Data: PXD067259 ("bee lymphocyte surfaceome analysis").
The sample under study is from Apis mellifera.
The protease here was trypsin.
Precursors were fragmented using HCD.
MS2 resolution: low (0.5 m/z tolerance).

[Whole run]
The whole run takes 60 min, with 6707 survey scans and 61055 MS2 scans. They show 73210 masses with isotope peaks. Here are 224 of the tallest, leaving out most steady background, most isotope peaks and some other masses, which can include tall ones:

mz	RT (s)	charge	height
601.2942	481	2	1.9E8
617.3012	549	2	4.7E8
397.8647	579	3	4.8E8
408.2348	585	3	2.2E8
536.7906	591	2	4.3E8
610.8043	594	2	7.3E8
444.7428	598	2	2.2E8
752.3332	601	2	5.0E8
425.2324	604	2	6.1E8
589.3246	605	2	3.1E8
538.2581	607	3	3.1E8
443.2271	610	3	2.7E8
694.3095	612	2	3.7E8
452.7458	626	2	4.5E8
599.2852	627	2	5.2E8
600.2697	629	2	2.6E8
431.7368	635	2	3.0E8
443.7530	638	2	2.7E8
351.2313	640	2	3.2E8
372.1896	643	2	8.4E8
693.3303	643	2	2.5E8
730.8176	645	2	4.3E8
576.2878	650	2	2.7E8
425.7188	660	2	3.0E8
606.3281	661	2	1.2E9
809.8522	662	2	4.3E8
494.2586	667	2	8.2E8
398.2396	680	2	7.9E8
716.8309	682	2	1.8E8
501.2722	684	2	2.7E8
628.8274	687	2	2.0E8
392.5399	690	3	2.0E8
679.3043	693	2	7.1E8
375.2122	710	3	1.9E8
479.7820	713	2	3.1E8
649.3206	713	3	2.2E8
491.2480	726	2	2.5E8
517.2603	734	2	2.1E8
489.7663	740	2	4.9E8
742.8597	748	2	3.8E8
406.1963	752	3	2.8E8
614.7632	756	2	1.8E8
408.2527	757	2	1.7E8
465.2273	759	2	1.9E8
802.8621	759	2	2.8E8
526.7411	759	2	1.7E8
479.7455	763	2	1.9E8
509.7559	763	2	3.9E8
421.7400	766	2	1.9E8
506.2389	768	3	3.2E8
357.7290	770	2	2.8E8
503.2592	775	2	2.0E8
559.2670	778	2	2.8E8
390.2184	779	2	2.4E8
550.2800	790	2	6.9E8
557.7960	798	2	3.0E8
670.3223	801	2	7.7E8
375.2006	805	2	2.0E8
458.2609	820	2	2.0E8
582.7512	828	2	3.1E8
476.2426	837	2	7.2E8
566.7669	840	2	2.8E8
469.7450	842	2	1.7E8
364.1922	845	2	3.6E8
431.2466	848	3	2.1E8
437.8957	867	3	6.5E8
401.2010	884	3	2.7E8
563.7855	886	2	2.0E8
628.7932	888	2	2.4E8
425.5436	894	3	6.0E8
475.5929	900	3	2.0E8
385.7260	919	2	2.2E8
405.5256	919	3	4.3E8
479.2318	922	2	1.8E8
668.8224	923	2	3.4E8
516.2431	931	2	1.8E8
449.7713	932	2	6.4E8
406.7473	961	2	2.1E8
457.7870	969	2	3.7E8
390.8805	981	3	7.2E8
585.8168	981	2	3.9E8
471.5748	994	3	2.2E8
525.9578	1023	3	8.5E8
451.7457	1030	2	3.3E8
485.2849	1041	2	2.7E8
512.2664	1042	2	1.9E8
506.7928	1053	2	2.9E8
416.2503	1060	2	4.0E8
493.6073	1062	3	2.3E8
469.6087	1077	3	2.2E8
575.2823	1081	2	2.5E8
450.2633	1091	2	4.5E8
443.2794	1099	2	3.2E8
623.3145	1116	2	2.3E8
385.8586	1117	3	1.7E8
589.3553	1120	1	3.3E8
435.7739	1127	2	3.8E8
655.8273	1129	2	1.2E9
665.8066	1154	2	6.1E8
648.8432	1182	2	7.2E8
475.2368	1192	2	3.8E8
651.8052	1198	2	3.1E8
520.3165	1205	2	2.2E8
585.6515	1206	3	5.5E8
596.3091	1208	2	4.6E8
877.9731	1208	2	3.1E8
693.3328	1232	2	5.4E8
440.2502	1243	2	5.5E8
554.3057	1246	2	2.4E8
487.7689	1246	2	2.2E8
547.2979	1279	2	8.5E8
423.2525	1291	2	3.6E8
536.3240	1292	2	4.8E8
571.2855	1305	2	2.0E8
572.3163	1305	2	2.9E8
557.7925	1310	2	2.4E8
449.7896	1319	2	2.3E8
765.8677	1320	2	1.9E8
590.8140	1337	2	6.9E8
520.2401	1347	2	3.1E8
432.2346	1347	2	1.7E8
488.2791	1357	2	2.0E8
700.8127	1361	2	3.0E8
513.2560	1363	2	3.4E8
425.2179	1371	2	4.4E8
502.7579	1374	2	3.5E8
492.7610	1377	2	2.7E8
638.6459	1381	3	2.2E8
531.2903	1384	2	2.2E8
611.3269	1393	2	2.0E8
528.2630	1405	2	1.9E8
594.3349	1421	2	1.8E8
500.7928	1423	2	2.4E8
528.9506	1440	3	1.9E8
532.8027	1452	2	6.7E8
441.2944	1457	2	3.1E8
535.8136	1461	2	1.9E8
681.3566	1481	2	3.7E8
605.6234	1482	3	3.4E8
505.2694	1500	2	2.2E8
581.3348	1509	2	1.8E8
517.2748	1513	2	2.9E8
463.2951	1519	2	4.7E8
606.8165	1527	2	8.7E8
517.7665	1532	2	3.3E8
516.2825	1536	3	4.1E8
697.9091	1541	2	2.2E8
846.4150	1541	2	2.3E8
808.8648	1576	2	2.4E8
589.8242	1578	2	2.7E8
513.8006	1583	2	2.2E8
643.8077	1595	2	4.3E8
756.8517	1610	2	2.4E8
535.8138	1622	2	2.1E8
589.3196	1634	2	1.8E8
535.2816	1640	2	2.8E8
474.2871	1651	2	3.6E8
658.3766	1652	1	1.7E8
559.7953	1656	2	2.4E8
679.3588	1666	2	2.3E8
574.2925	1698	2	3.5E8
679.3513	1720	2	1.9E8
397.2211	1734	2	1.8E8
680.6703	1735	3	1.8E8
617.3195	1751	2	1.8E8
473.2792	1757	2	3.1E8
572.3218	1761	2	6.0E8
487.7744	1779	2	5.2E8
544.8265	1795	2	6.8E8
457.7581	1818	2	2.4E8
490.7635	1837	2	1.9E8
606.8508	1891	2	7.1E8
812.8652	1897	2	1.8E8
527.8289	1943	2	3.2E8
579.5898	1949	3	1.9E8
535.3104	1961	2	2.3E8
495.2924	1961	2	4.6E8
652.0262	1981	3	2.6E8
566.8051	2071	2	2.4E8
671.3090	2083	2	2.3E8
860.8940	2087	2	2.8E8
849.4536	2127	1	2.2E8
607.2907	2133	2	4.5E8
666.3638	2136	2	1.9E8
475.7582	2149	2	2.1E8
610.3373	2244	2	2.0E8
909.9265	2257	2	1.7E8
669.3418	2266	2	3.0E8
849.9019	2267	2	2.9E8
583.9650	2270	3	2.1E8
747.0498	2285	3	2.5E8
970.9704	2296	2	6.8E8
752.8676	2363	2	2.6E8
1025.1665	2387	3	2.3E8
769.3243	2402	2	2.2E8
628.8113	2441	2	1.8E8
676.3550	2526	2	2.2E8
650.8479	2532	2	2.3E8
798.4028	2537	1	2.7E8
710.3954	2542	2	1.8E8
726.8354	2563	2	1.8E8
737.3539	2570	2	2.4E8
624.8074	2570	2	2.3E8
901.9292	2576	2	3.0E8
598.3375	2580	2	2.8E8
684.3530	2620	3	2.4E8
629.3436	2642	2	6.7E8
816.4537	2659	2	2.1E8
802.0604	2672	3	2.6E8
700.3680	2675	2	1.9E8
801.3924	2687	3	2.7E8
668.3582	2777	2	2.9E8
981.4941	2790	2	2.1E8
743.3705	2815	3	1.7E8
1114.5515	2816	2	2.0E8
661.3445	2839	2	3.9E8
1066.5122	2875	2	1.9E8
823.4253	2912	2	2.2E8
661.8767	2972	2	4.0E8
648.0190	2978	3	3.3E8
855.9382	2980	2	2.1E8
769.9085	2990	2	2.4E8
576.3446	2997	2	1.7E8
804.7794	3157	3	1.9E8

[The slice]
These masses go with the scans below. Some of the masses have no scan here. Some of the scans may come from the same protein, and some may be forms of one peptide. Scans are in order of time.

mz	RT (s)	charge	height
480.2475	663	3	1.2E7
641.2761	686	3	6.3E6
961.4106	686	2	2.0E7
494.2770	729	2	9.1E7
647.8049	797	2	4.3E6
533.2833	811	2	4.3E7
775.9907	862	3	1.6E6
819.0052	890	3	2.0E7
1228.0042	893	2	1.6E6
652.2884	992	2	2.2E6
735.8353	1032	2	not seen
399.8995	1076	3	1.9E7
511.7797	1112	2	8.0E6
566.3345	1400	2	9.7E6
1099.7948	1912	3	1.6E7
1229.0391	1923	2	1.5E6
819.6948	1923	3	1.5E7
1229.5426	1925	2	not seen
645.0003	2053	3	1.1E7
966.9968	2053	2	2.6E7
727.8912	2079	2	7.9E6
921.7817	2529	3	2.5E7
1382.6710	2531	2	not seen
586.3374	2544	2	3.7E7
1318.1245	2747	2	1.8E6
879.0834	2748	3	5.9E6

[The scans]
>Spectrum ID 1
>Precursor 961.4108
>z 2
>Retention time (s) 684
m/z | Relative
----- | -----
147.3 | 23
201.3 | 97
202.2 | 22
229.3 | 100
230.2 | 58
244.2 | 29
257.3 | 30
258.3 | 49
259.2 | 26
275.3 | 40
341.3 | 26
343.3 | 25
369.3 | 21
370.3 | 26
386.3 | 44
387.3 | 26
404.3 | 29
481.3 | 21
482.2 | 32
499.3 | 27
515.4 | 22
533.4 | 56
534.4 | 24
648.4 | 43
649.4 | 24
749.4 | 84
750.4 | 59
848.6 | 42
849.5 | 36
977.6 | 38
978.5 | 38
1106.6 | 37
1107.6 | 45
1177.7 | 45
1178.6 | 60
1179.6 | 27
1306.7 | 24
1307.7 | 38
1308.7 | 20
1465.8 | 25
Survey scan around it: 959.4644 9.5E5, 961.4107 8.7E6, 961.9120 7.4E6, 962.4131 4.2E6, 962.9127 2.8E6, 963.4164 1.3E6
ID: VENDGTEAEEVTDEEQK - 99%
Protein: Glucosidase 2 subunit beta (552747, A0A7M7TFY7)
Ion assignments: 147.3 y1 | 201.3 a2 | 229.3 b2 | 257.3 y2-H2O | 258.3 y2-NH3 | 275.3 y2 | 343.3 b3 | 386.3 y3-H2O | 404.3 y3 | 515.4 b5 | 533.4 y4 | 534.4 y4 M+1 | 648.4 y5 | 749.4 y6 | 848.6 y7 | 977.6 y8 | 1106.6 y9 | 1177.7 y10 | 1306.7 y11

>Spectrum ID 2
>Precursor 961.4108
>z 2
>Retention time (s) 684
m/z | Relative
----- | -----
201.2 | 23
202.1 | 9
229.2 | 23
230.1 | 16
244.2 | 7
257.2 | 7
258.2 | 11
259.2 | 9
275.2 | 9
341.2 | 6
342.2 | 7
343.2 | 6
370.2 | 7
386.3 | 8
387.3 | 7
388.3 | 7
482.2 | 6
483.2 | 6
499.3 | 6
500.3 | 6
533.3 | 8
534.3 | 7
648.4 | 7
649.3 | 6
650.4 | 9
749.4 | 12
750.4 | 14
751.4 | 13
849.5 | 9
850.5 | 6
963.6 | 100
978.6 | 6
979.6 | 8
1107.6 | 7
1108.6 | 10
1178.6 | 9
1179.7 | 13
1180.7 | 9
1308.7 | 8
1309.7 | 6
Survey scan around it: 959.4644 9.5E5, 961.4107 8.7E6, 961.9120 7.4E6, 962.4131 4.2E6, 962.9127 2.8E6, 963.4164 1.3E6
The same precursor as scan 1 and at about the same time. Recurring here: that scan's b2, b3, y2, y4, y5 and y6.
ID: VENDGTEAEEVTDEEQK - 90%
Protein: Glucosidase 2 subunit beta (552747, A0A7M7TFY7)
Ion assignments: 201.2 a2 | 229.2 b2 | 257.2 y2-H2O | 258.2 y2-NH3 | 275.2 y2 | 343.2 b3 | 386.3 y3-H2O | 533.3 y4 | 648.4 y5 | 749.4 y6

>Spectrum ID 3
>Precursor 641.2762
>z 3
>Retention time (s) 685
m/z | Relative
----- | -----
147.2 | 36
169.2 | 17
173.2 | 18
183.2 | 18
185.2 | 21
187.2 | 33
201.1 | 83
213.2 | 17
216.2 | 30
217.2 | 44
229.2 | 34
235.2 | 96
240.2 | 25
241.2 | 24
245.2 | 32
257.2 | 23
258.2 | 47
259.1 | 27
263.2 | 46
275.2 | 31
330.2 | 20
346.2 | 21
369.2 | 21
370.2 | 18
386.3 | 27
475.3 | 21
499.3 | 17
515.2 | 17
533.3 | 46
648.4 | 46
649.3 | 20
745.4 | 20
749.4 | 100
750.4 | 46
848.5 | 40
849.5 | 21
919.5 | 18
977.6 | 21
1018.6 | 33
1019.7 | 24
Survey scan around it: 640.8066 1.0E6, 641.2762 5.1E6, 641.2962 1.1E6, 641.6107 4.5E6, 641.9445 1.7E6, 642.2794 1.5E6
The same neutral mass as scan 1, in a different charge state and at about the same time. The peaks in common include that scan's b5, y1, y2, y4, y5, y6, y7 and y8.
ID: VENDGTEAEEVTDEEQK - 99%
Protein: Glucosidase 2 subunit beta (552747, A0A7M7TFY7)
Ion assignments: 147.2 y1 | 201.1 a2 | 229.2 b2 | 257.2 y2-H2O | 258.2 y2-NH3 or b5++ | 275.2 y2 | 386.3 y3-H2O | 515.2 b5 | 533.3 y4 | 648.4 y5 | 649.3 y5 M+1 | 745.4 b7 | 749.4 y6 | 750.4 y6 M+1 | 848.5 y7 | 849.5 y7 M+1 | 977.6 y8

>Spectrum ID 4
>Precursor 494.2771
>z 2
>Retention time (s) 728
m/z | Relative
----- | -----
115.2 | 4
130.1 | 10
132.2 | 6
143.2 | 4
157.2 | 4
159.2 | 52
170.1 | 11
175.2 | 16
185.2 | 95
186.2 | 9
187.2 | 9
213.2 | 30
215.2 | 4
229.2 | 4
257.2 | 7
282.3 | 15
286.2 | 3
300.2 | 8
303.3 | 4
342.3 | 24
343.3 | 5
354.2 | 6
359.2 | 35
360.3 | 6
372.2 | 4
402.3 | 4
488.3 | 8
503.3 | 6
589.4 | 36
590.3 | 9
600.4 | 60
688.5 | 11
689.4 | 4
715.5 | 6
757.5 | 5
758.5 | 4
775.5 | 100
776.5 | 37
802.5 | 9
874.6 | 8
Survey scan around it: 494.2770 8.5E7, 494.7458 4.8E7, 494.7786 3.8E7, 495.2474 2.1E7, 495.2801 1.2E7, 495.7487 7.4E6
ID: LVSVTEPSR - 99%
Protein: Glucosidase 2 subunit beta (552747, A0A7M7TFY7)
Ion assignments: 157.2 y1-H2O | 175.2 y1 | 185.2 a2 | 213.2 b2 | 282.3 b3-H2O | 286.2 y5-H2O++ | 300.2 b3 | 342.3 y3-NH3 | 359.2 y3 | 360.3 y3 M+1 | 488.3 y4 | 589.4 y5 | 590.3 y5 M+1 | 688.5 y6 | 689.4 y6 M+1 | 757.5 y7-H2O | 775.5 y7 | 776.5 y7 M+1 | 874.6 y8

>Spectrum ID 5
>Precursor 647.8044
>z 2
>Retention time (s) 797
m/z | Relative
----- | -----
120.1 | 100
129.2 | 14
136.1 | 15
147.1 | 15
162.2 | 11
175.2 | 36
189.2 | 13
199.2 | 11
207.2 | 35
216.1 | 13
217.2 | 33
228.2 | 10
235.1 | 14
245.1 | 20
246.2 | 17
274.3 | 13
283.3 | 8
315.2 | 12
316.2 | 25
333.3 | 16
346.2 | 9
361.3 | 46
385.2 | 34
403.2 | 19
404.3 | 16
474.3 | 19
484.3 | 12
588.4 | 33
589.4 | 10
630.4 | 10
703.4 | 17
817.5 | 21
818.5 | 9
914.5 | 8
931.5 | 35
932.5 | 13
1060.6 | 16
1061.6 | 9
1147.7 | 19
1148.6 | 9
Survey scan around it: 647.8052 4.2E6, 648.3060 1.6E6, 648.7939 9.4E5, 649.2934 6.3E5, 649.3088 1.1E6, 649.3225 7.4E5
ID: FSENNDNISVR - 99%
Protein: RRP12-like protein (LOC727591, A0A7M7LMI1)
Ion assignments: 175.2 y1 | 207.2 a2 | 217.2 b2-H2O | 235.1 b2 | 274.3 y2 | 346.2 b3-H2O | 361.3 y3 | 474.3 y4 | 588.4 y5 | 589.4 y5 M+1 | 703.4 y6 | 817.5 y7 | 818.5 y7 M+1 | 914.5 y8-NH3 | 931.5 y8 | 932.5 y8 M+1 | 1060.6 y9 | 1061.6 y9 M+1 | 1147.7 y10 | 1148.6 y10 M+1

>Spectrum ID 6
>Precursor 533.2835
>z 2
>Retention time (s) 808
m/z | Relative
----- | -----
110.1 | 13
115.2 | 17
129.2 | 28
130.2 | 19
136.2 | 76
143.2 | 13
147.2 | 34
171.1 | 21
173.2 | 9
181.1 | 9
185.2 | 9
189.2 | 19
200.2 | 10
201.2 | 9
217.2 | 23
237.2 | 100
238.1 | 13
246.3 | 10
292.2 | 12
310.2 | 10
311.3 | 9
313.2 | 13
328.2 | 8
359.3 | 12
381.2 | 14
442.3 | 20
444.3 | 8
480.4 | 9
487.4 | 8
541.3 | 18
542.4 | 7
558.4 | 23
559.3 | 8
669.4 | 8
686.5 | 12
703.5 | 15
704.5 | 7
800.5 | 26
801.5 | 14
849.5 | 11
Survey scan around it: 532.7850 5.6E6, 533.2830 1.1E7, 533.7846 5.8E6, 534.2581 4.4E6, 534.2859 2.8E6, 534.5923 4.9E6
ID: TDYQAQLVK - 99%
Protein: Glucosidase 2 subunit beta (552747, A0A7M7TFY7)
Ion assignments: 129.2 y1-H2O | 136.2 imm Y | 147.2 y1 | 189.2 a2 | 217.2 b2 | 246.3 y2 | 359.3 y3 | 487.4 y4 | 541.3 y5-NH3 | 542.4 y5-NH3 M+1 | 558.4 y5 | 559.3 y5 M+1 | 669.4 y6-NH3 | 686.5 y6 | 849.5 y7

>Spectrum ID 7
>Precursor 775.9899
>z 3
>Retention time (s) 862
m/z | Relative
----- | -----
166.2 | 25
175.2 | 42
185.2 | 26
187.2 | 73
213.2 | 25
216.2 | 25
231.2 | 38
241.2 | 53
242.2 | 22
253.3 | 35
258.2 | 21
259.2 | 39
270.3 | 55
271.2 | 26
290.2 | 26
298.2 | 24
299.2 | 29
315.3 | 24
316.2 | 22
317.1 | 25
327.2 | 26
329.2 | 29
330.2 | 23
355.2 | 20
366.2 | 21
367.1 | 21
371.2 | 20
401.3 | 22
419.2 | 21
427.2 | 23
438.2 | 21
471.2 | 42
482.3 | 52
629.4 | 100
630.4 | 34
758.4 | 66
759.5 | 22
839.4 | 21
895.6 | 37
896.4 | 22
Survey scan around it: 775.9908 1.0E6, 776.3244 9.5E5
ID: EEGEEEEEGGENIHEPIEDR - 90%
Protein: Glucosidase 2 subunit beta (552747, A0A7M7TFY7)
Ion assignments: 175.2 y1 | 231.2 a2 | 241.2 b2-H2O | 259.2 b2 | 290.2 y2 | 298.2 b3-H2O | 315.3 y5++ | 401.3 y3-H2O | 419.2 y3 | 427.2 b4-H2O | 629.4 y5 | 630.4 y5 M+1 | 758.4 y6 | 759.5 y6 M+1 | 895.6 y7 | 896.4 y7 M+1

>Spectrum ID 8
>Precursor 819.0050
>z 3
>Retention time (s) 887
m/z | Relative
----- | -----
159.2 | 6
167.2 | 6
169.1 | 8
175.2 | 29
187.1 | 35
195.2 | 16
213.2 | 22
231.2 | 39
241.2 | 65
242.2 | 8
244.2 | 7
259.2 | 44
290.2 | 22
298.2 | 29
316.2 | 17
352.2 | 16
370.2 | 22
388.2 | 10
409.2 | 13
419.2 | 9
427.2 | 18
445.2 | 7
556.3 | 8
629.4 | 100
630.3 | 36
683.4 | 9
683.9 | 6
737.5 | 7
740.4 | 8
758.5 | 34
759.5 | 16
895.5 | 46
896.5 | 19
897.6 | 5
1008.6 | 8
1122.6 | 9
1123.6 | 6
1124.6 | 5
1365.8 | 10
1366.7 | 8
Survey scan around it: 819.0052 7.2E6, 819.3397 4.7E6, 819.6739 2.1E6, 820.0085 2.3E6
Against scan 7, the neutral mass is about 129.05 Da heavier. Shared peaks include that scan's b2, y1, y2, y3, y5, y6 and y7.
ID: EEEGEEEEEGGENIHEPIEDR - 99%
Protein: Glucosidase 2 subunit beta (552747, A0A7M7TFY7)
Ion assignments: 175.2 y1 | 231.2 a2 | 241.2 b2-H2O | 259.2 b2 | 290.2 y2 | 352.2 b6++ | 370.2 b3-H2O | 388.2 b3 | 419.2 y3 | 427.2 b4-H2O | 445.2 b4 | 556.3 b5-H2O | 629.4 y5 | 630.3 y5 M+1 | 683.4 y12++ | 740.4 y6-H2O | 758.5 y6 | 759.5 y6 M+1 | 895.5 y7 | 896.5 y7 M+1 | 1008.6 y8 | 1122.6 y9 | 1123.6 y9 M+1 | 1365.8 y12 | 1366.7 y12 M+1

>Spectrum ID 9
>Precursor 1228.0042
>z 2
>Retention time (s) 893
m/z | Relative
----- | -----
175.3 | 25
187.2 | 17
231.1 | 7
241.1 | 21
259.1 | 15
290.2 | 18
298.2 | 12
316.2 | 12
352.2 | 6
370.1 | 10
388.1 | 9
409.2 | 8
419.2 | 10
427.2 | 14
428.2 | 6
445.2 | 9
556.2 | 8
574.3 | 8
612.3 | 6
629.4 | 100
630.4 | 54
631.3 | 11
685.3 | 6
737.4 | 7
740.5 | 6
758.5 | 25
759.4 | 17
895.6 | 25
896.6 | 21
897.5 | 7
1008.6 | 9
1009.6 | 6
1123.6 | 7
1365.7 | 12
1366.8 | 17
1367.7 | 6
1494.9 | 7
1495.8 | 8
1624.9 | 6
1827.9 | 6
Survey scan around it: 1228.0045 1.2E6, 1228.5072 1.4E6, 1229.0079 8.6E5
The same neutral mass as scan 8, at another charge and at about the same time. The peaks in common include scan 8's y1, y2, y3, y5, y6, y7, y8 and y12.
ID: EEEGEEEEEGGENIHEPIEDR - 99%
Protein: Glucosidase 2 subunit beta (552747, A0A7M7TFY7)
Ion assignments: 175.3 y1 | 231.1 a2 | 241.1 b2-H2O | 259.1 b2 | 290.2 y2 | 370.1 b3-H2O | 388.1 b3 | 419.2 y3 | 427.2 b4-H2O | 445.2 b4 | 556.2 b5-H2O | 574.3 b5 | 612.3 y5-NH3 | 629.4 y5 | 630.4 y5 M+1 | 685.3 b6-H2O | 740.5 y6-H2O | 758.5 y6 | 895.6 y7 | 1008.6 y8 | 1009.6 y8 M+1 | 1365.7 y12 | 1494.9 y13 | 1495.8 y13 M+1

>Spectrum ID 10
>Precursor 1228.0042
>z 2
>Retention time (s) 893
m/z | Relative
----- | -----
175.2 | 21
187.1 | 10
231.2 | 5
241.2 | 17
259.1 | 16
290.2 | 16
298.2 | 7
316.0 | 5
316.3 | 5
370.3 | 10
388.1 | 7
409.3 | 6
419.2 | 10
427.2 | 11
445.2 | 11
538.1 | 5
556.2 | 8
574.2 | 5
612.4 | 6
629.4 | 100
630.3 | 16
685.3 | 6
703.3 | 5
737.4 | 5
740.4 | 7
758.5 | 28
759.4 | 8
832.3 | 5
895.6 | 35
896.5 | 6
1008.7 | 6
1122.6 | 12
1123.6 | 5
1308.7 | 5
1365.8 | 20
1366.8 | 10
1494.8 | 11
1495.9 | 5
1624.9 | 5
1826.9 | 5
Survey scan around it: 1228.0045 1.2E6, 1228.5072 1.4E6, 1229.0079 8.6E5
Same precursor as scan 9 and at about the same time. Shared peaks include scan 9's y2, y3, y5, y6, y7, y8, y12 and y13.
ID: EEEGEEEEEGGENIHEPIEDR - 99%
Protein: Glucosidase 2 subunit beta (552747, A0A7M7TFY7)
Ion assignments: 175.2 y1 | 231.2 a2 | 241.2 b2-H2O | 259.1 b2 | 290.2 y2 | 370.3 b3-H2O | 388.1 b3 | 419.2 y3 | 427.2 b4-H2O | 445.2 b4 | 556.2 b5-H2O | 574.2 b5 | 612.4 y5-NH3 | 629.4 y5 | 630.3 y5 M+1 | 685.3 b6-H2O | 703.3 b6 | 740.4 y6-H2O | 758.5 y6 | 759.4 y6 M+1 | 832.3 b7 | 895.6 y7 | 896.5 y7 M+1 | 1008.7 y8 | 1122.6 y9 | 1123.6 y9 M+1 | 1308.7 y11 | 1365.8 y12 | 1366.8 y12 M+1 | 1494.8 y13 | 1495.9 y13 M+1 | 1826.9 b16

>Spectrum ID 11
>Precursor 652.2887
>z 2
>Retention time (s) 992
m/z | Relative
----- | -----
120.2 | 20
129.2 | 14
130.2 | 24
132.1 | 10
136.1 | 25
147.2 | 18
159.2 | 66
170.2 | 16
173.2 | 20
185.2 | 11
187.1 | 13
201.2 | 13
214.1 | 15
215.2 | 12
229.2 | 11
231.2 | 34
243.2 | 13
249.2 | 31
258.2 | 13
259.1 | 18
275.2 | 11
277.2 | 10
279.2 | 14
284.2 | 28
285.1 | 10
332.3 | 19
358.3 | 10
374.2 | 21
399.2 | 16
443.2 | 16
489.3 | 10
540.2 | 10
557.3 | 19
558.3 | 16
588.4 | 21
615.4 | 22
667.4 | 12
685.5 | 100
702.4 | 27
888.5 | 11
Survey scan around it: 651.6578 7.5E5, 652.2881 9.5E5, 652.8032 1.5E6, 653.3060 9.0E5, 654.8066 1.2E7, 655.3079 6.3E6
ID: WNDWSGPEGQK - 99%
Protein: Glucosidase 2 subunit beta (552747, A0A7M7TFY7)
Ion assignments: 129.2 y1-H2O | 130.2 y1-NH3 | 147.2 y1 | 258.2 y2-NH3 | 275.2 y2 | 284.2 b2-NH3 | 332.3 y3 | 399.2 b3-NH3 | 558.3 y5 | 615.4 y6 | 702.4 y7 | 888.5 y8

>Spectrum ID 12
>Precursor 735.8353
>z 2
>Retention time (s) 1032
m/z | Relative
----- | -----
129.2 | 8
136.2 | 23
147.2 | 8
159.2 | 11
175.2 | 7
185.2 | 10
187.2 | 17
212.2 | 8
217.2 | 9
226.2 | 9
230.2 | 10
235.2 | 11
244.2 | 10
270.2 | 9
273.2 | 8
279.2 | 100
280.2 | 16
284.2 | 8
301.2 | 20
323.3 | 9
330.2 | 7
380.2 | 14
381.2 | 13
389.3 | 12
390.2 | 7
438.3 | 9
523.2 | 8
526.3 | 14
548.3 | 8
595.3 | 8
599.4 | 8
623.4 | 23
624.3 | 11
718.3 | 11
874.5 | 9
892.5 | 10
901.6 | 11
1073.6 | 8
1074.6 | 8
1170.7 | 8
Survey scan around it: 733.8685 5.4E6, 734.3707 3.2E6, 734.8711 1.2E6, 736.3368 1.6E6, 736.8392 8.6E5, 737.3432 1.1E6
ID: ADNPPQYHPATPY - 99%
Protein: RRP12-like protein (LOC727591, A0A7M7LMI1)
Ion assignments: 136.2 imm Y | 159.2 a2 | 187.2 b2 | 273.2 a3 | 279.2 y2 | 284.2 b3-NH3 | 301.2 b3 | 380.2 y3 or b4-H2O | 548.3 y5 | 595.3 a6 | 623.4 b6 | 624.3 b6 M+1 | 1073.6 y9 | 1170.7 y10

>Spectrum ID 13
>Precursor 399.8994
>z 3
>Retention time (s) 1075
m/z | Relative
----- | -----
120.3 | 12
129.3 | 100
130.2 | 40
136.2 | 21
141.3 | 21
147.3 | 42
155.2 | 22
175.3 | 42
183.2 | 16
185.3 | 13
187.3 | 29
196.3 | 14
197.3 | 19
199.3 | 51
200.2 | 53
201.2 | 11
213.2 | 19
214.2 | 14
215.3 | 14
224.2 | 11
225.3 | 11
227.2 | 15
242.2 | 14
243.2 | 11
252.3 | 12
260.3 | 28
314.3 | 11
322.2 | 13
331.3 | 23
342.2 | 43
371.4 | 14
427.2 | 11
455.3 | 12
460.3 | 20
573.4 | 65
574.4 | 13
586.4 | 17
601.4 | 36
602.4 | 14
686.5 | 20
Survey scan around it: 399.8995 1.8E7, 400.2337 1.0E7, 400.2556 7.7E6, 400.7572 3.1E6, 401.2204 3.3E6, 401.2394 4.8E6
ID: KESIPKSPSPK - 65%; or NIQLKPDEIK - 5%
The evidence is split between these peptides.
Protein: Adenylate kinase isoenzyme 5 (LOC100578112, A0A7M7H2R4), if the peptide is right
Ion assignments (best match): 147.3 y1 | 227.2 y2-NH3 | 322.2 y6++ | 331.3 y3 | 342.2 b6++ | 427.2 y8++

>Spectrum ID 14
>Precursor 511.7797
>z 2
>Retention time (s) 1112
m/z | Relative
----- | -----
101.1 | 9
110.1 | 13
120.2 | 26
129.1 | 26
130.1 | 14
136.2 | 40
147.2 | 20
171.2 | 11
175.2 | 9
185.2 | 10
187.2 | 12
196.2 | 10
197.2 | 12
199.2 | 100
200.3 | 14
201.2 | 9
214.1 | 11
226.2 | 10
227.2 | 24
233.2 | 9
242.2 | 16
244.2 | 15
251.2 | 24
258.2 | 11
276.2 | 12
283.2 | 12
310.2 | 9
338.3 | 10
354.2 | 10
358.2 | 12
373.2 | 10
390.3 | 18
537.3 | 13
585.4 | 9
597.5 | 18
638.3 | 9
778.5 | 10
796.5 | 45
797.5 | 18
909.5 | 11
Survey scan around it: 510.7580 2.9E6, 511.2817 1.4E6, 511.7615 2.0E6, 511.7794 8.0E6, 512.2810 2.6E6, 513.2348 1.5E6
ID: LLGTTFNEK - 99%
Protein: RRP12-like protein (LOC727591, A0A7M7LMI1)
Ion assignments: 120.2 imm F | 129.1 y1-H2O | 147.2 y1 | 199.2 a2 | 227.2 b2 | 258.2 y2-H2O | 276.2 y2 | 373.2 y3-NH3 | 390.3 y3 | 537.3 y4 | 638.3 y5 | 796.5 y7 | 797.5 y7 M+1 | 909.5 y8

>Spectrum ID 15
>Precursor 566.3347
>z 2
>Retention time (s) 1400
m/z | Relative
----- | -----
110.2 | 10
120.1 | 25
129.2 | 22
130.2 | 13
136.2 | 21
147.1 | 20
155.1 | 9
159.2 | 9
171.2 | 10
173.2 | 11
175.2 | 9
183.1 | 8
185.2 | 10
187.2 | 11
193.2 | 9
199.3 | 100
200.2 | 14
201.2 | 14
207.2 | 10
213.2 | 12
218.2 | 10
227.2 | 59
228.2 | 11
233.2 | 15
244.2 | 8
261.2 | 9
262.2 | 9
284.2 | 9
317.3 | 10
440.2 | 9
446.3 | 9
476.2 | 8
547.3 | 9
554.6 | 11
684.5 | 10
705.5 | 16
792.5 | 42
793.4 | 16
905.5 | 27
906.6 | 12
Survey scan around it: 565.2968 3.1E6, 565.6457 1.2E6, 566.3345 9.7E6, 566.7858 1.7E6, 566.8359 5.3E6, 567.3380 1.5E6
ID: LLISSATEVAK - 99%
Protein: RRP12-like protein (LOC727591, A0A7M7LMI1)
Ion assignments: 129.2 y1-H2O | 147.1 y1 | 199.3 a2 | 201.2 y2-NH3 | 218.2 y2 | 227.2 b2 | 317.3 y3 | 446.3 y4 | 547.3 y5 | 705.5 y7 | 792.5 y8 | 793.4 y8 M+1 | 905.5 y9 | 906.6 y9 M+1

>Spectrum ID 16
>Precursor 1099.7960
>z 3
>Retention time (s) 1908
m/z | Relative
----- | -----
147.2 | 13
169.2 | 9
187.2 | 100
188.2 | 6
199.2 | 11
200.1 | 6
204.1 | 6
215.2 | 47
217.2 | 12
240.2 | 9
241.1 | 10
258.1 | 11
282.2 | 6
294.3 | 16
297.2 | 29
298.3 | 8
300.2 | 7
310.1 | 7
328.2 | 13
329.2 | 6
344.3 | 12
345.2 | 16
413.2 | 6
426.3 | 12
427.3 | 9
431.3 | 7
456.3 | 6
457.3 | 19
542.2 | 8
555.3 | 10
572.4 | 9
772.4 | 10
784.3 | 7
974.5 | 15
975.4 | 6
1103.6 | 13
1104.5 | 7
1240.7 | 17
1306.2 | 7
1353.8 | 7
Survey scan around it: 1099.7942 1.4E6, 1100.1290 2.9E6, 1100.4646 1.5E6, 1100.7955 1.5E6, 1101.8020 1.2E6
ID: TIESEQPAQEEGEEEEELHESDAEDYFK - 90%
Protein: Glucosidase 2 subunit beta (552747, A0A7M7TFY7)
Ion assignments: 147.2 y1 | 187.2 a2 | 215.2 b2 | 294.3 y2 | 344.3 b3 | 413.2 b4-H2O | 431.3 b4 | 457.3 y3 | 542.2 b5-H2O | 555.3 y4-NH3 | 572.4 y4 | 772.4 y6 | 974.5 y8 | 975.4 y8 M+1 | 1103.6 y9 | 1104.5 y9 M+1 | 1240.7 y10 | 1353.8 y11

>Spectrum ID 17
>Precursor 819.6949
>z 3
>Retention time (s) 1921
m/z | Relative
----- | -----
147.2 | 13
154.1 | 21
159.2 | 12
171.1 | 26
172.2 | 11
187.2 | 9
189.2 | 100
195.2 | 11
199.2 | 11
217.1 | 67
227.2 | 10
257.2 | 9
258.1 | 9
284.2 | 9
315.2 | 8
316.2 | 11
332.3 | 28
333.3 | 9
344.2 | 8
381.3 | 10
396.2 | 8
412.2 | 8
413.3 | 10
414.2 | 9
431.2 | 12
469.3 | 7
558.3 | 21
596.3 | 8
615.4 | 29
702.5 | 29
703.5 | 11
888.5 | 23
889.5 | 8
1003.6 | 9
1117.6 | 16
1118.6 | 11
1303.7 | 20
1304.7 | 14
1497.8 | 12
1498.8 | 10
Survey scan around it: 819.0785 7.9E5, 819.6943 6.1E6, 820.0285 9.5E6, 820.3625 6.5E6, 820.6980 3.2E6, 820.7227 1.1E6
Compared with scan 11, this peptide measures about 1153.50 Da heavier. Recurring here: that scan's y1, y3, y5, y6, y7 and y8.
ID: SESGGNDVTLGHWNDWSGPEGQK - 99%
Protein: Glucosidase 2 subunit beta (552747, A0A7M7TFY7)
Ion assignments: 147.2 y1 | 159.2 imm W | 189.2 a2 | 199.2 b2-H2O | 217.1 b2 | 257.2 y2-H2O | 315.2 y3-NH3 | 332.3 y3 | 344.2 b4-NH3 | 558.3 y5 | 615.4 y6 | 702.5 y7 | 703.5 y7 M+1 | 888.5 y8 | 889.5 y8 M+1 | 1003.6 y9 | 1117.6 y10 | 1118.6 y10 M+1 | 1303.7 y11 | 1304.7 y11 M+1 | 1497.8 y13 | 1498.8 y13 M+1

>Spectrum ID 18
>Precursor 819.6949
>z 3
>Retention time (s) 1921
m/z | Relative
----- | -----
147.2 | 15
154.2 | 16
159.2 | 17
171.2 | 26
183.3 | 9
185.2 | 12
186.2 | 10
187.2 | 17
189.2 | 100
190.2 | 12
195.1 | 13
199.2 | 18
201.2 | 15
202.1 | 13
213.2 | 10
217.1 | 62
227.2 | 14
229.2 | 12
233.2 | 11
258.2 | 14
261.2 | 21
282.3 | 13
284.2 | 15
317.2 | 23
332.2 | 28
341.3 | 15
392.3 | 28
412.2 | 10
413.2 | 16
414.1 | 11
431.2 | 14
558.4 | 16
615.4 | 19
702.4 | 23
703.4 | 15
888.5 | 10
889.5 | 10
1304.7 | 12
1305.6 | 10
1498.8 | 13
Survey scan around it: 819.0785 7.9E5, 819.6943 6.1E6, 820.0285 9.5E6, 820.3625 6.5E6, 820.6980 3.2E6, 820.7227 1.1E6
The same precursor as scan 17 and at about the same time. Shared peaks include scan 17's b2, y1, y3, y5, y6, y7 and y8.
ID: SESGGNDVTLGHWNDWSGPEGQK - 90%
Protein: Glucosidase 2 subunit beta (552747, A0A7M7TFY7)
Ion assignments: 147.2 y1 | 159.2 imm W | 189.2 a2 | 199.2 b2-H2O | 217.1 b2 | 258.2 y2-NH3 | 332.2 y3 | 558.4 y5 | 615.4 y6 | 702.4 y7 | 888.5 y8

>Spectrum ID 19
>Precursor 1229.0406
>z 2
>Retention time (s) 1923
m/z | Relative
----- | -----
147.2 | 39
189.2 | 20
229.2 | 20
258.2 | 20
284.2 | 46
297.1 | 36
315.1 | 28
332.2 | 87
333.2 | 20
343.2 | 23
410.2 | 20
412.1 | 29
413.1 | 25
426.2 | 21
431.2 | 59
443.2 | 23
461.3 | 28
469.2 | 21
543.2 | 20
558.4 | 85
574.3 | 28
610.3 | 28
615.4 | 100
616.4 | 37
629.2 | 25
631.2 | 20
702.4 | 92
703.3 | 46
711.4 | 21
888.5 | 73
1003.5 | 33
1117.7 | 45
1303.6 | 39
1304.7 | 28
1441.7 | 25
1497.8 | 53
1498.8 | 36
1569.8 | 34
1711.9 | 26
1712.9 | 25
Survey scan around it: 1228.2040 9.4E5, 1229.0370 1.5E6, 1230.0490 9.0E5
The same neutral mass as scan 17, at another charge and at about the same time. Shared peaks include that scan's y5, y6, y7, y8, y9, y10, y11 and y13.
ID: SESGGNDVTLGHWNDWSGPEGQK - 99%
Protein: Glucosidase 2 subunit beta (552747, A0A7M7TFY7)
Ion assignments: 147.2 y1 | 189.2 a2 | 258.2 y2-NH3 | 332.2 y3 | 343.2 b4-H2O | 443.2 y4-H2O | 461.3 y4 | 558.4 y5 | 615.4 y6 | 616.4 y6 M+1 | 629.2 b7-H2O | 702.4 y7 | 703.3 y7 M+1 | 888.5 y8 | 1003.5 y9 | 1117.7 y10 | 1303.6 y11 | 1304.7 y11 M+1 | 1497.8 y13 | 1498.8 y13 M+1 | 1569.8 b15 | 1711.9 y15 | 1712.9 y15 M+1

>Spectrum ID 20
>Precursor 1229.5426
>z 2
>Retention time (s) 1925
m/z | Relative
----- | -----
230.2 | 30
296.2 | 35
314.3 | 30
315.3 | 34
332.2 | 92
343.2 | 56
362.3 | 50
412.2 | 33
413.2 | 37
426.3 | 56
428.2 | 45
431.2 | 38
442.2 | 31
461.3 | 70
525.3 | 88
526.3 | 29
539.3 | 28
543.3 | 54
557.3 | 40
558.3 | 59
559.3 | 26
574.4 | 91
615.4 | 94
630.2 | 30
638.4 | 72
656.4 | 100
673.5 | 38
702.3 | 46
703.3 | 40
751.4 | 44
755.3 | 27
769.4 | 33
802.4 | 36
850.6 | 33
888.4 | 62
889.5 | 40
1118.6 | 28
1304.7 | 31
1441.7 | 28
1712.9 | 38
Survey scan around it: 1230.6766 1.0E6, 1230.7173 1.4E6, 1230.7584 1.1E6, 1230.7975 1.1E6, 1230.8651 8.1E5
Compared with scan 19, this peptide measures about 1.00 Da heavier. Shared peaks include scan 19's y3, y4, y5, y6, y7 and y8.
ID: SESGGNDVTLGHWN(+0.98)DWSGPEGQK - 65%; or SESGGNDVTLGHWNDWSGPEGQK selected as M+1 - 25%
The extra dalton could be deamidation or an isotope peak.
Protein: Glucosidase 2 subunit beta (552747, A0A7M7TFY7)
Ion assignments (best match): 332.2 y3 | 343.2 b4-H2O | 461.3 y4 | 558.3 y5 | 559.3 y5 M+1 | 615.4 y6 | 630.2 b7-NH3 | 702.3 y7 | 888.4 y8 | 889.5 y8 M+1 | 1118.6 y10 | 1304.7 y11 | 1441.7 y12 | 1712.9 y15

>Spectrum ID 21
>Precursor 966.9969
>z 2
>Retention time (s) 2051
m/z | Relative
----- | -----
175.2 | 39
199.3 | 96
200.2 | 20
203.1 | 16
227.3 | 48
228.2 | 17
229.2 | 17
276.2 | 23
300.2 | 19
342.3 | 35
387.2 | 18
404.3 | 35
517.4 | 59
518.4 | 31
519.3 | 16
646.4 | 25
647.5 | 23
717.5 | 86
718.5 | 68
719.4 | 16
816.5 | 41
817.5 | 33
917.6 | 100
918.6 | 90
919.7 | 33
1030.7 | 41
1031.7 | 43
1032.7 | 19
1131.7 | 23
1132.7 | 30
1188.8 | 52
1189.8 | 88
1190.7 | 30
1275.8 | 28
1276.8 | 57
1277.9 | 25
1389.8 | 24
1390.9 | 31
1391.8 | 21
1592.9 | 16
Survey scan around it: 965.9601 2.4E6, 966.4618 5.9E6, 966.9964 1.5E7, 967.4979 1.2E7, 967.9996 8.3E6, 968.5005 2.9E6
ID: LLDSDNSGTITVAELQTR - 99%
Protein: Glucosidase 2 subunit beta (552747, A0A7M7TFY7)
Ion assignments: 175.2 y1 | 199.3 a2 | 227.3 b2 | 276.2 y2 | 342.3 b3 | 387.2 y3-NH3 | 404.3 y3 | 517.4 y4 | 646.4 y5 | 717.5 y6 | 816.5 y7 | 917.6 y8 | 1030.7 y9 | 1131.7 y10 | 1188.8 y11 | 1275.8 y12 | 1389.8 y13

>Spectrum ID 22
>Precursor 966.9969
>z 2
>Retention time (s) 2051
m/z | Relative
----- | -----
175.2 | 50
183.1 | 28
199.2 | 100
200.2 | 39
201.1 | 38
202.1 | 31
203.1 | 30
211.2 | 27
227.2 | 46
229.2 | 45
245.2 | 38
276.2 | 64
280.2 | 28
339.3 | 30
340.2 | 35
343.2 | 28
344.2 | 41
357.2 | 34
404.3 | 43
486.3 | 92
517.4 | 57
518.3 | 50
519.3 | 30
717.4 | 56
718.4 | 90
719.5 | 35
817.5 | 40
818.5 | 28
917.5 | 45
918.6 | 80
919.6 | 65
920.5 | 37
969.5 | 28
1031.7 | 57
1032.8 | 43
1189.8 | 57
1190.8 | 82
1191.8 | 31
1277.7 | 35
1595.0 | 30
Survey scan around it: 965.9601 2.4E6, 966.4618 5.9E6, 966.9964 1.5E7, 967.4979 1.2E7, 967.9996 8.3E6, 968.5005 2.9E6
The same precursor as scan 21 and at about the same time. The peaks in common include scan 21's b2, y1, y2, y3, y4, y6 and y8.
ID: LLDSDNSGTITVAELQTR - 90%
Protein: Glucosidase 2 subunit beta (552747, A0A7M7TFY7)
Ion assignments: 175.2 y1 | 199.2 a2 | 227.2 b2 | 276.2 y2 | 404.3 y3 | 517.4 y4 | 717.4 y6 | 917.5 y8

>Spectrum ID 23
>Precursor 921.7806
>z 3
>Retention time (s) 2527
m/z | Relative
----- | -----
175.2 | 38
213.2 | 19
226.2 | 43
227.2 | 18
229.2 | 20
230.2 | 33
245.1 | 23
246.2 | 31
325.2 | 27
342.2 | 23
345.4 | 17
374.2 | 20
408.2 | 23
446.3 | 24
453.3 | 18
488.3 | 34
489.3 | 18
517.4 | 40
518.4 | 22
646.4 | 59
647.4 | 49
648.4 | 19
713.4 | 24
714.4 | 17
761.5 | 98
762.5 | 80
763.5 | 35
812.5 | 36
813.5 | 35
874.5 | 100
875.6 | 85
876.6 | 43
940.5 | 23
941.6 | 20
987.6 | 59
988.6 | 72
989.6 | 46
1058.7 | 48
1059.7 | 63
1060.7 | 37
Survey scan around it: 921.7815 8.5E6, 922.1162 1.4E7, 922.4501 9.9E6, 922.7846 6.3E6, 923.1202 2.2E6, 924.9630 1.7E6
ID: KTEEPQVQYDEETQALIDEATVAR - 99%
Protein: Glucosidase 2 subunit beta (552747, A0A7M7TFY7)
Ion assignments: 175.2 y1 | 213.2 b2-NH3 | 229.2 y2-NH3 | 230.2 b2 | 246.2 y2 | 342.2 b3-NH3 | 345.4 y3 | 446.3 y4 | 488.3 b4 | 517.4 y5 | 646.4 y6 | 713.4 b6 | 761.5 y7 | 812.5 b7 | 874.5 y8 | 940.5 b8 | 987.6 y9 | 1058.7 y10 | 1059.7 b18++

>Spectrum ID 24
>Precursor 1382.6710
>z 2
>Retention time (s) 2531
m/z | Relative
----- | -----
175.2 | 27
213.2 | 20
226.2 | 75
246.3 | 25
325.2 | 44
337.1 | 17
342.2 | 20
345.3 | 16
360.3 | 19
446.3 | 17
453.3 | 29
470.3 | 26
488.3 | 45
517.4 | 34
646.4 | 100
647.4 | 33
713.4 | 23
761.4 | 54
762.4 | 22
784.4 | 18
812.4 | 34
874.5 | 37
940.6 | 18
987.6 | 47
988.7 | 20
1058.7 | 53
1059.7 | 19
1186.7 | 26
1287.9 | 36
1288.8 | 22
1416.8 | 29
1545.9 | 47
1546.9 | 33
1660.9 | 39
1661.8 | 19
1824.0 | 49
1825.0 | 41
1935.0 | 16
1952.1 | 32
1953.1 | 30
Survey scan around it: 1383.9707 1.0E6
ID: KTEEPQVQYDEETQALIDEATVAR selected as M+1 - 99%
Protein: Glucosidase 2 subunit beta (552747, A0A7M7TFY7)
Ion assignments: 175.2 y1 | 213.2 b2-NH3 | 246.3 y2 | 342.2 b3-NH3 | 345.3 y3 | 446.3 y4 | 470.3 b4-H2O | 488.3 b4 | 517.4 y5 | 646.4 y6 | 647.4 y6 M+1 | 713.4 b6 | 761.4 y7 | 762.4 y7 M+1 | 784.4 a7 | 812.4 b7 | 874.5 y8 | 940.6 b8 | 987.6 y9 | 988.7 y9 M+1 | 1058.7 y10 | 1059.7 y10 M+1 | 1186.7 y11 | 1287.9 y12 | 1288.8 y12 M+1 | 1416.8 y13 | 1545.9 y14 | 1546.9 y14 M+1 | 1660.9 y15 | 1661.8 y15 M+1 | 1824.0 y16 | 1825.0 y16 M+1 | 1935.0 y17-NH3 | 1952.1 y17 | 1953.1 y17 M+1

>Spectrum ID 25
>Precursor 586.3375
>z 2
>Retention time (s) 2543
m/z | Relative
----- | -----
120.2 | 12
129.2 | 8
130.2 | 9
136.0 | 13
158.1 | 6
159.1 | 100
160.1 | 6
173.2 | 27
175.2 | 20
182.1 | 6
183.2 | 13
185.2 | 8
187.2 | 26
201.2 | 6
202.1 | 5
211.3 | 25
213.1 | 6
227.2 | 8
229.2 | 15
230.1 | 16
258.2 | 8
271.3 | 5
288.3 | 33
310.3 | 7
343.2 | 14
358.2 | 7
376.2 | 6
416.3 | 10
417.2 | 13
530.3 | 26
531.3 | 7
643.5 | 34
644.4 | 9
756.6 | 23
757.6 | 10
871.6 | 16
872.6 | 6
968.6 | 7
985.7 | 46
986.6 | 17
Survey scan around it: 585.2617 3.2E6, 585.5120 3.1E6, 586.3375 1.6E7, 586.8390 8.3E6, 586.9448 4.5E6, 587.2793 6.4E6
ID: SVNDLLLEIR - 99%
Protein: Glucosidase 2 subunit beta (552747, A0A7M7TFY7)
Ion assignments: 158.1 y1-NH3 | 159.1 a2 | 175.2 y1 | 187.2 b2 | 271.3 y2-NH3 | 288.3 y2 | 416.3 b4 | 417.2 y3 | 530.3 y4 | 531.3 y4 M+1 | 643.5 y5 | 644.4 y5 M+1 | 756.6 y6 | 757.6 y6 M+1 | 871.6 y7 | 872.6 y7 M+1 | 968.6 y8-NH3 | 985.7 y8 | 986.6 y8 M+1

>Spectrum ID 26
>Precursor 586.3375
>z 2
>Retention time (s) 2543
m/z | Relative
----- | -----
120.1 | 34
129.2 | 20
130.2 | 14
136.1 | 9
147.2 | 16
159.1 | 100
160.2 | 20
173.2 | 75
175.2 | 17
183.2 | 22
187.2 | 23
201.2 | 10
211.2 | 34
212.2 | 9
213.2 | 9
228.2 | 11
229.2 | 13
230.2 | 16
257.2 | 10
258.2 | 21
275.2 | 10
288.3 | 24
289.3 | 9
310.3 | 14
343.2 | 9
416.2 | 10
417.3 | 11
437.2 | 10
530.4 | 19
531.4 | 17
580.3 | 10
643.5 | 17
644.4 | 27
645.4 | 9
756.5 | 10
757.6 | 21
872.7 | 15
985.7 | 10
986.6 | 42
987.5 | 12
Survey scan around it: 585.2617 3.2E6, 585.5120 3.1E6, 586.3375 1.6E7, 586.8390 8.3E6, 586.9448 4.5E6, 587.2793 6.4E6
Same precursor as scan 25 and at about the same time. Shared peaks include that scan's b4, y1, y2, y3, y4, y5, y6 and y8.
ID: SVNDLLLEIR - 99%
Protein: Glucosidase 2 subunit beta (552747, A0A7M7TFY7)
Ion assignments: 159.1 a2 | 175.2 y1 | 187.2 b2 | 288.3 y2 | 416.2 b4 | 417.3 y3 | 530.4 y4 | 643.5 y5 | 756.5 y6 | 985.7 y8

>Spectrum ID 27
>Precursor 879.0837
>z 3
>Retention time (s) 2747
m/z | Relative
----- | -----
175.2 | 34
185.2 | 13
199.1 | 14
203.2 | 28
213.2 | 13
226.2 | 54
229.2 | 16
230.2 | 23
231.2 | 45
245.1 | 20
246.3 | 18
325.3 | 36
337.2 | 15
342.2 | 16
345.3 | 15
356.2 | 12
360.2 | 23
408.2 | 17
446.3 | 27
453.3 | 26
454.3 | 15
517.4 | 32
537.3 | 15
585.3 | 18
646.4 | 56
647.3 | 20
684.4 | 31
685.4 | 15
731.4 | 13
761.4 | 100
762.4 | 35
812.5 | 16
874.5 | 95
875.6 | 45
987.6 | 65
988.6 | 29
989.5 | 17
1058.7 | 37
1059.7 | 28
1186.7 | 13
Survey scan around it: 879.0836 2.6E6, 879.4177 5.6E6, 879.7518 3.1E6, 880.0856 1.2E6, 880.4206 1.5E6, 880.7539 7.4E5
Against scan 23, this peptide measures about 128.09 Da lighter. The peaks in common include scan 23's y3, y4, y5, y6, y7, y8, y9 and y10. Moved by the same mass: that scan's b4 to 360.2 (b3 here), b6 to 585.3 (b5 here), b7 to 684.4 (b6 here), b8 to 812.5 (b7 here).
ID: TEEPQVQYDEETQALIDEATVAR - 99%
Protein: Glucosidase 2 subunit beta (552747, A0A7M7TFY7)
Ion assignments: 175.2 y1 | 203.2 a2 | 213.2 b2-H2O | 229.2 y2-NH3 or b4++ | 231.2 b2 | 246.3 y2 | 342.2 b3-H2O | 345.3 y3 | 360.2 b3 | 446.3 y4 | 517.4 y5 | 585.3 b5 | 646.4 y6 | 647.3 y6 M+1 | 684.4 b6 | 685.4 b6 M+1 | 761.4 y7 | 762.4 y7 M+1 | 812.5 b7 | 874.5 y8 | 875.6 y8 M+1 | 987.6 y9 | 988.6 y9 M+1 | 1058.7 y10 | 1059.7 y10 M+1 | 1186.7 y11

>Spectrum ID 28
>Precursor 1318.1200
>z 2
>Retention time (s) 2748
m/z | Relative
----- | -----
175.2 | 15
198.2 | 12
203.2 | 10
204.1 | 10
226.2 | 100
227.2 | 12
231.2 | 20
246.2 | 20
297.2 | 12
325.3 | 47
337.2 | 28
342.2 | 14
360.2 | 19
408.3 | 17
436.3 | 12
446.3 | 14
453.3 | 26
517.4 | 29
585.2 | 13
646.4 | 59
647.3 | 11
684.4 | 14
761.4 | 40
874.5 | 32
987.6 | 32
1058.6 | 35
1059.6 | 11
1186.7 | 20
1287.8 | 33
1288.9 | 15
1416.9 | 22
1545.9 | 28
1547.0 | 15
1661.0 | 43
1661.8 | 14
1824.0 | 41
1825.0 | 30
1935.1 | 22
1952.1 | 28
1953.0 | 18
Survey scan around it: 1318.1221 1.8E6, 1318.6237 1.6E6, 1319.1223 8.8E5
Same neutral mass as scan 27, at another charge and at about the same time. The peaks in common include scan 27's y4, y5, y6, y7, y8, y9, y10 and y11.
ID: TEEPQVQYDEETQALIDEATVAR - 99%
Protein: Glucosidase 2 subunit beta (552747, A0A7M7TFY7)
Ion assignments: 175.2 y1 | 203.2 a2 | 231.2 b2 | 246.2 y2 | 342.2 b3-H2O | 360.2 b3 | 446.3 y4 | 517.4 y5 | 585.2 b5 | 646.4 y6 | 647.3 y6 M+1 | 684.4 b6 | 761.4 y7 | 874.5 y8 | 987.6 y9 | 1058.6 y10 | 1059.6 y10 M+1 | 1186.7 y11 | 1287.8 y12 | 1288.9 y12 M+1 | 1416.9 y13 | 1545.9 y14 | 1547.0 y14 M+1 | 1661.0 y15 | 1661.8 y15 M+1 | 1824.0 y16 | 1825.0 y16 M+1 | 1952.1 y17 | 1953.0 y17 M+1

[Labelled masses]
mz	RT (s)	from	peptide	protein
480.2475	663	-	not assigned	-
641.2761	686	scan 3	VENDGTEAEEVTDEEQK	Glucosidase 2 subunit beta (A0A7M7TFY7)
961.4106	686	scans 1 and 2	VENDGTEAEEVTDEEQK	Glucosidase 2 subunit beta (A0A7M7TFY7)
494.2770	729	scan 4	LVSVTEPSR	Glucosidase 2 subunit beta (A0A7M7TFY7)
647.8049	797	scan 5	FSENNDNISVR	RRP12-like protein (A0A7M7LMI1)
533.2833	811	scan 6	TDYQAQLVK	Glucosidase 2 subunit beta (A0A7M7TFY7)
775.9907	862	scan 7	EEGEEEEEGGENIHEPIEDR	Glucosidase 2 subunit beta (A0A7M7TFY7)
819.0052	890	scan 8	EEEGEEEEEGGENIHEPIEDR	Glucosidase 2 subunit beta (A0A7M7TFY7)
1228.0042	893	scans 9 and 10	EEEGEEEEEGGENIHEPIEDR	Glucosidase 2 subunit beta (A0A7M7TFY7)
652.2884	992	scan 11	WNDWSGPEGQK	Glucosidase 2 subunit beta (A0A7M7TFY7)
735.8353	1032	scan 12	ADNPPQYHPATPY	RRP12-like protein (A0A7M7LMI1)
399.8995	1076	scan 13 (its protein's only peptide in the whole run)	KESIPKSPSPK (uncertain)	Adenylate kinase isoenzyme 5 (A0A7M7H2R4), if the peptide is right (rests on one peptide)
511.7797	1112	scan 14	LLGTTFNEK	RRP12-like protein (A0A7M7LMI1)
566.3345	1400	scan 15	LLISSATEVAK	RRP12-like protein (A0A7M7LMI1)
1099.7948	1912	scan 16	TIESEQPAQEEGEEEEELHESDAEDYFK	Glucosidase 2 subunit beta (A0A7M7TFY7)
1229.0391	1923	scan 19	SESGGNDVTLGHWNDWSGPEGQK	Glucosidase 2 subunit beta (A0A7M7TFY7)
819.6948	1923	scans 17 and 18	SESGGNDVTLGHWNDWSGPEGQK	Glucosidase 2 subunit beta (A0A7M7TFY7)
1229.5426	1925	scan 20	SESGGNDVTLGHWN(+0.98)DWSGPEGQK (uncertain)	Glucosidase 2 subunit beta (A0A7M7TFY7)
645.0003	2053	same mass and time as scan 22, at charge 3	LLDSDNSGTITVAELQTR	Glucosidase 2 subunit beta (A0A7M7TFY7)
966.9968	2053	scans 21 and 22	LLDSDNSGTITVAELQTR	Glucosidase 2 subunit beta (A0A7M7TFY7)
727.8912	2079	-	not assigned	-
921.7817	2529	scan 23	KTEEPQVQYDEETQALIDEATVAR	Glucosidase 2 subunit beta (A0A7M7TFY7)
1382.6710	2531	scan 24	KTEEPQVQYDEETQALIDEATVAR selected as M+1	Glucosidase 2 subunit beta (A0A7M7TFY7)
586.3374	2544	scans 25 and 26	SVNDLLLEIR	Glucosidase 2 subunit beta (A0A7M7TFY7)
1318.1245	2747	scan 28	TEEPQVQYDEETQALIDEATVAR	Glucosidase 2 subunit beta (A0A7M7TFY7)
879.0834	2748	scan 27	TEEPQVQYDEETQALIDEATVAR	Glucosidase 2 subunit beta (A0A7M7TFY7)

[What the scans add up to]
- Scans 1, 2, 3, 4, 6, 7, 8, 9, 10, 11, 16, 17, 18, 19, 20, 21, 22, 23, 24, 25, 26, 27 and 28: 12 peptides of Glucosidase 2 subunit beta (552747, A0A7M7TFY7). These scans cover residues 164-172, 207-252, 309-329, 335-375, 384-393, 438-460 and 492-500 of its 526 residues.
- Scans 5, 12, 14 and 15: 4 peptides of RRP12-like protein (LOC727591, A0A7M7LMI1). These scans cover residues 267-279, 630-638, 807-817 and 1191-1201 of its 1293 residues.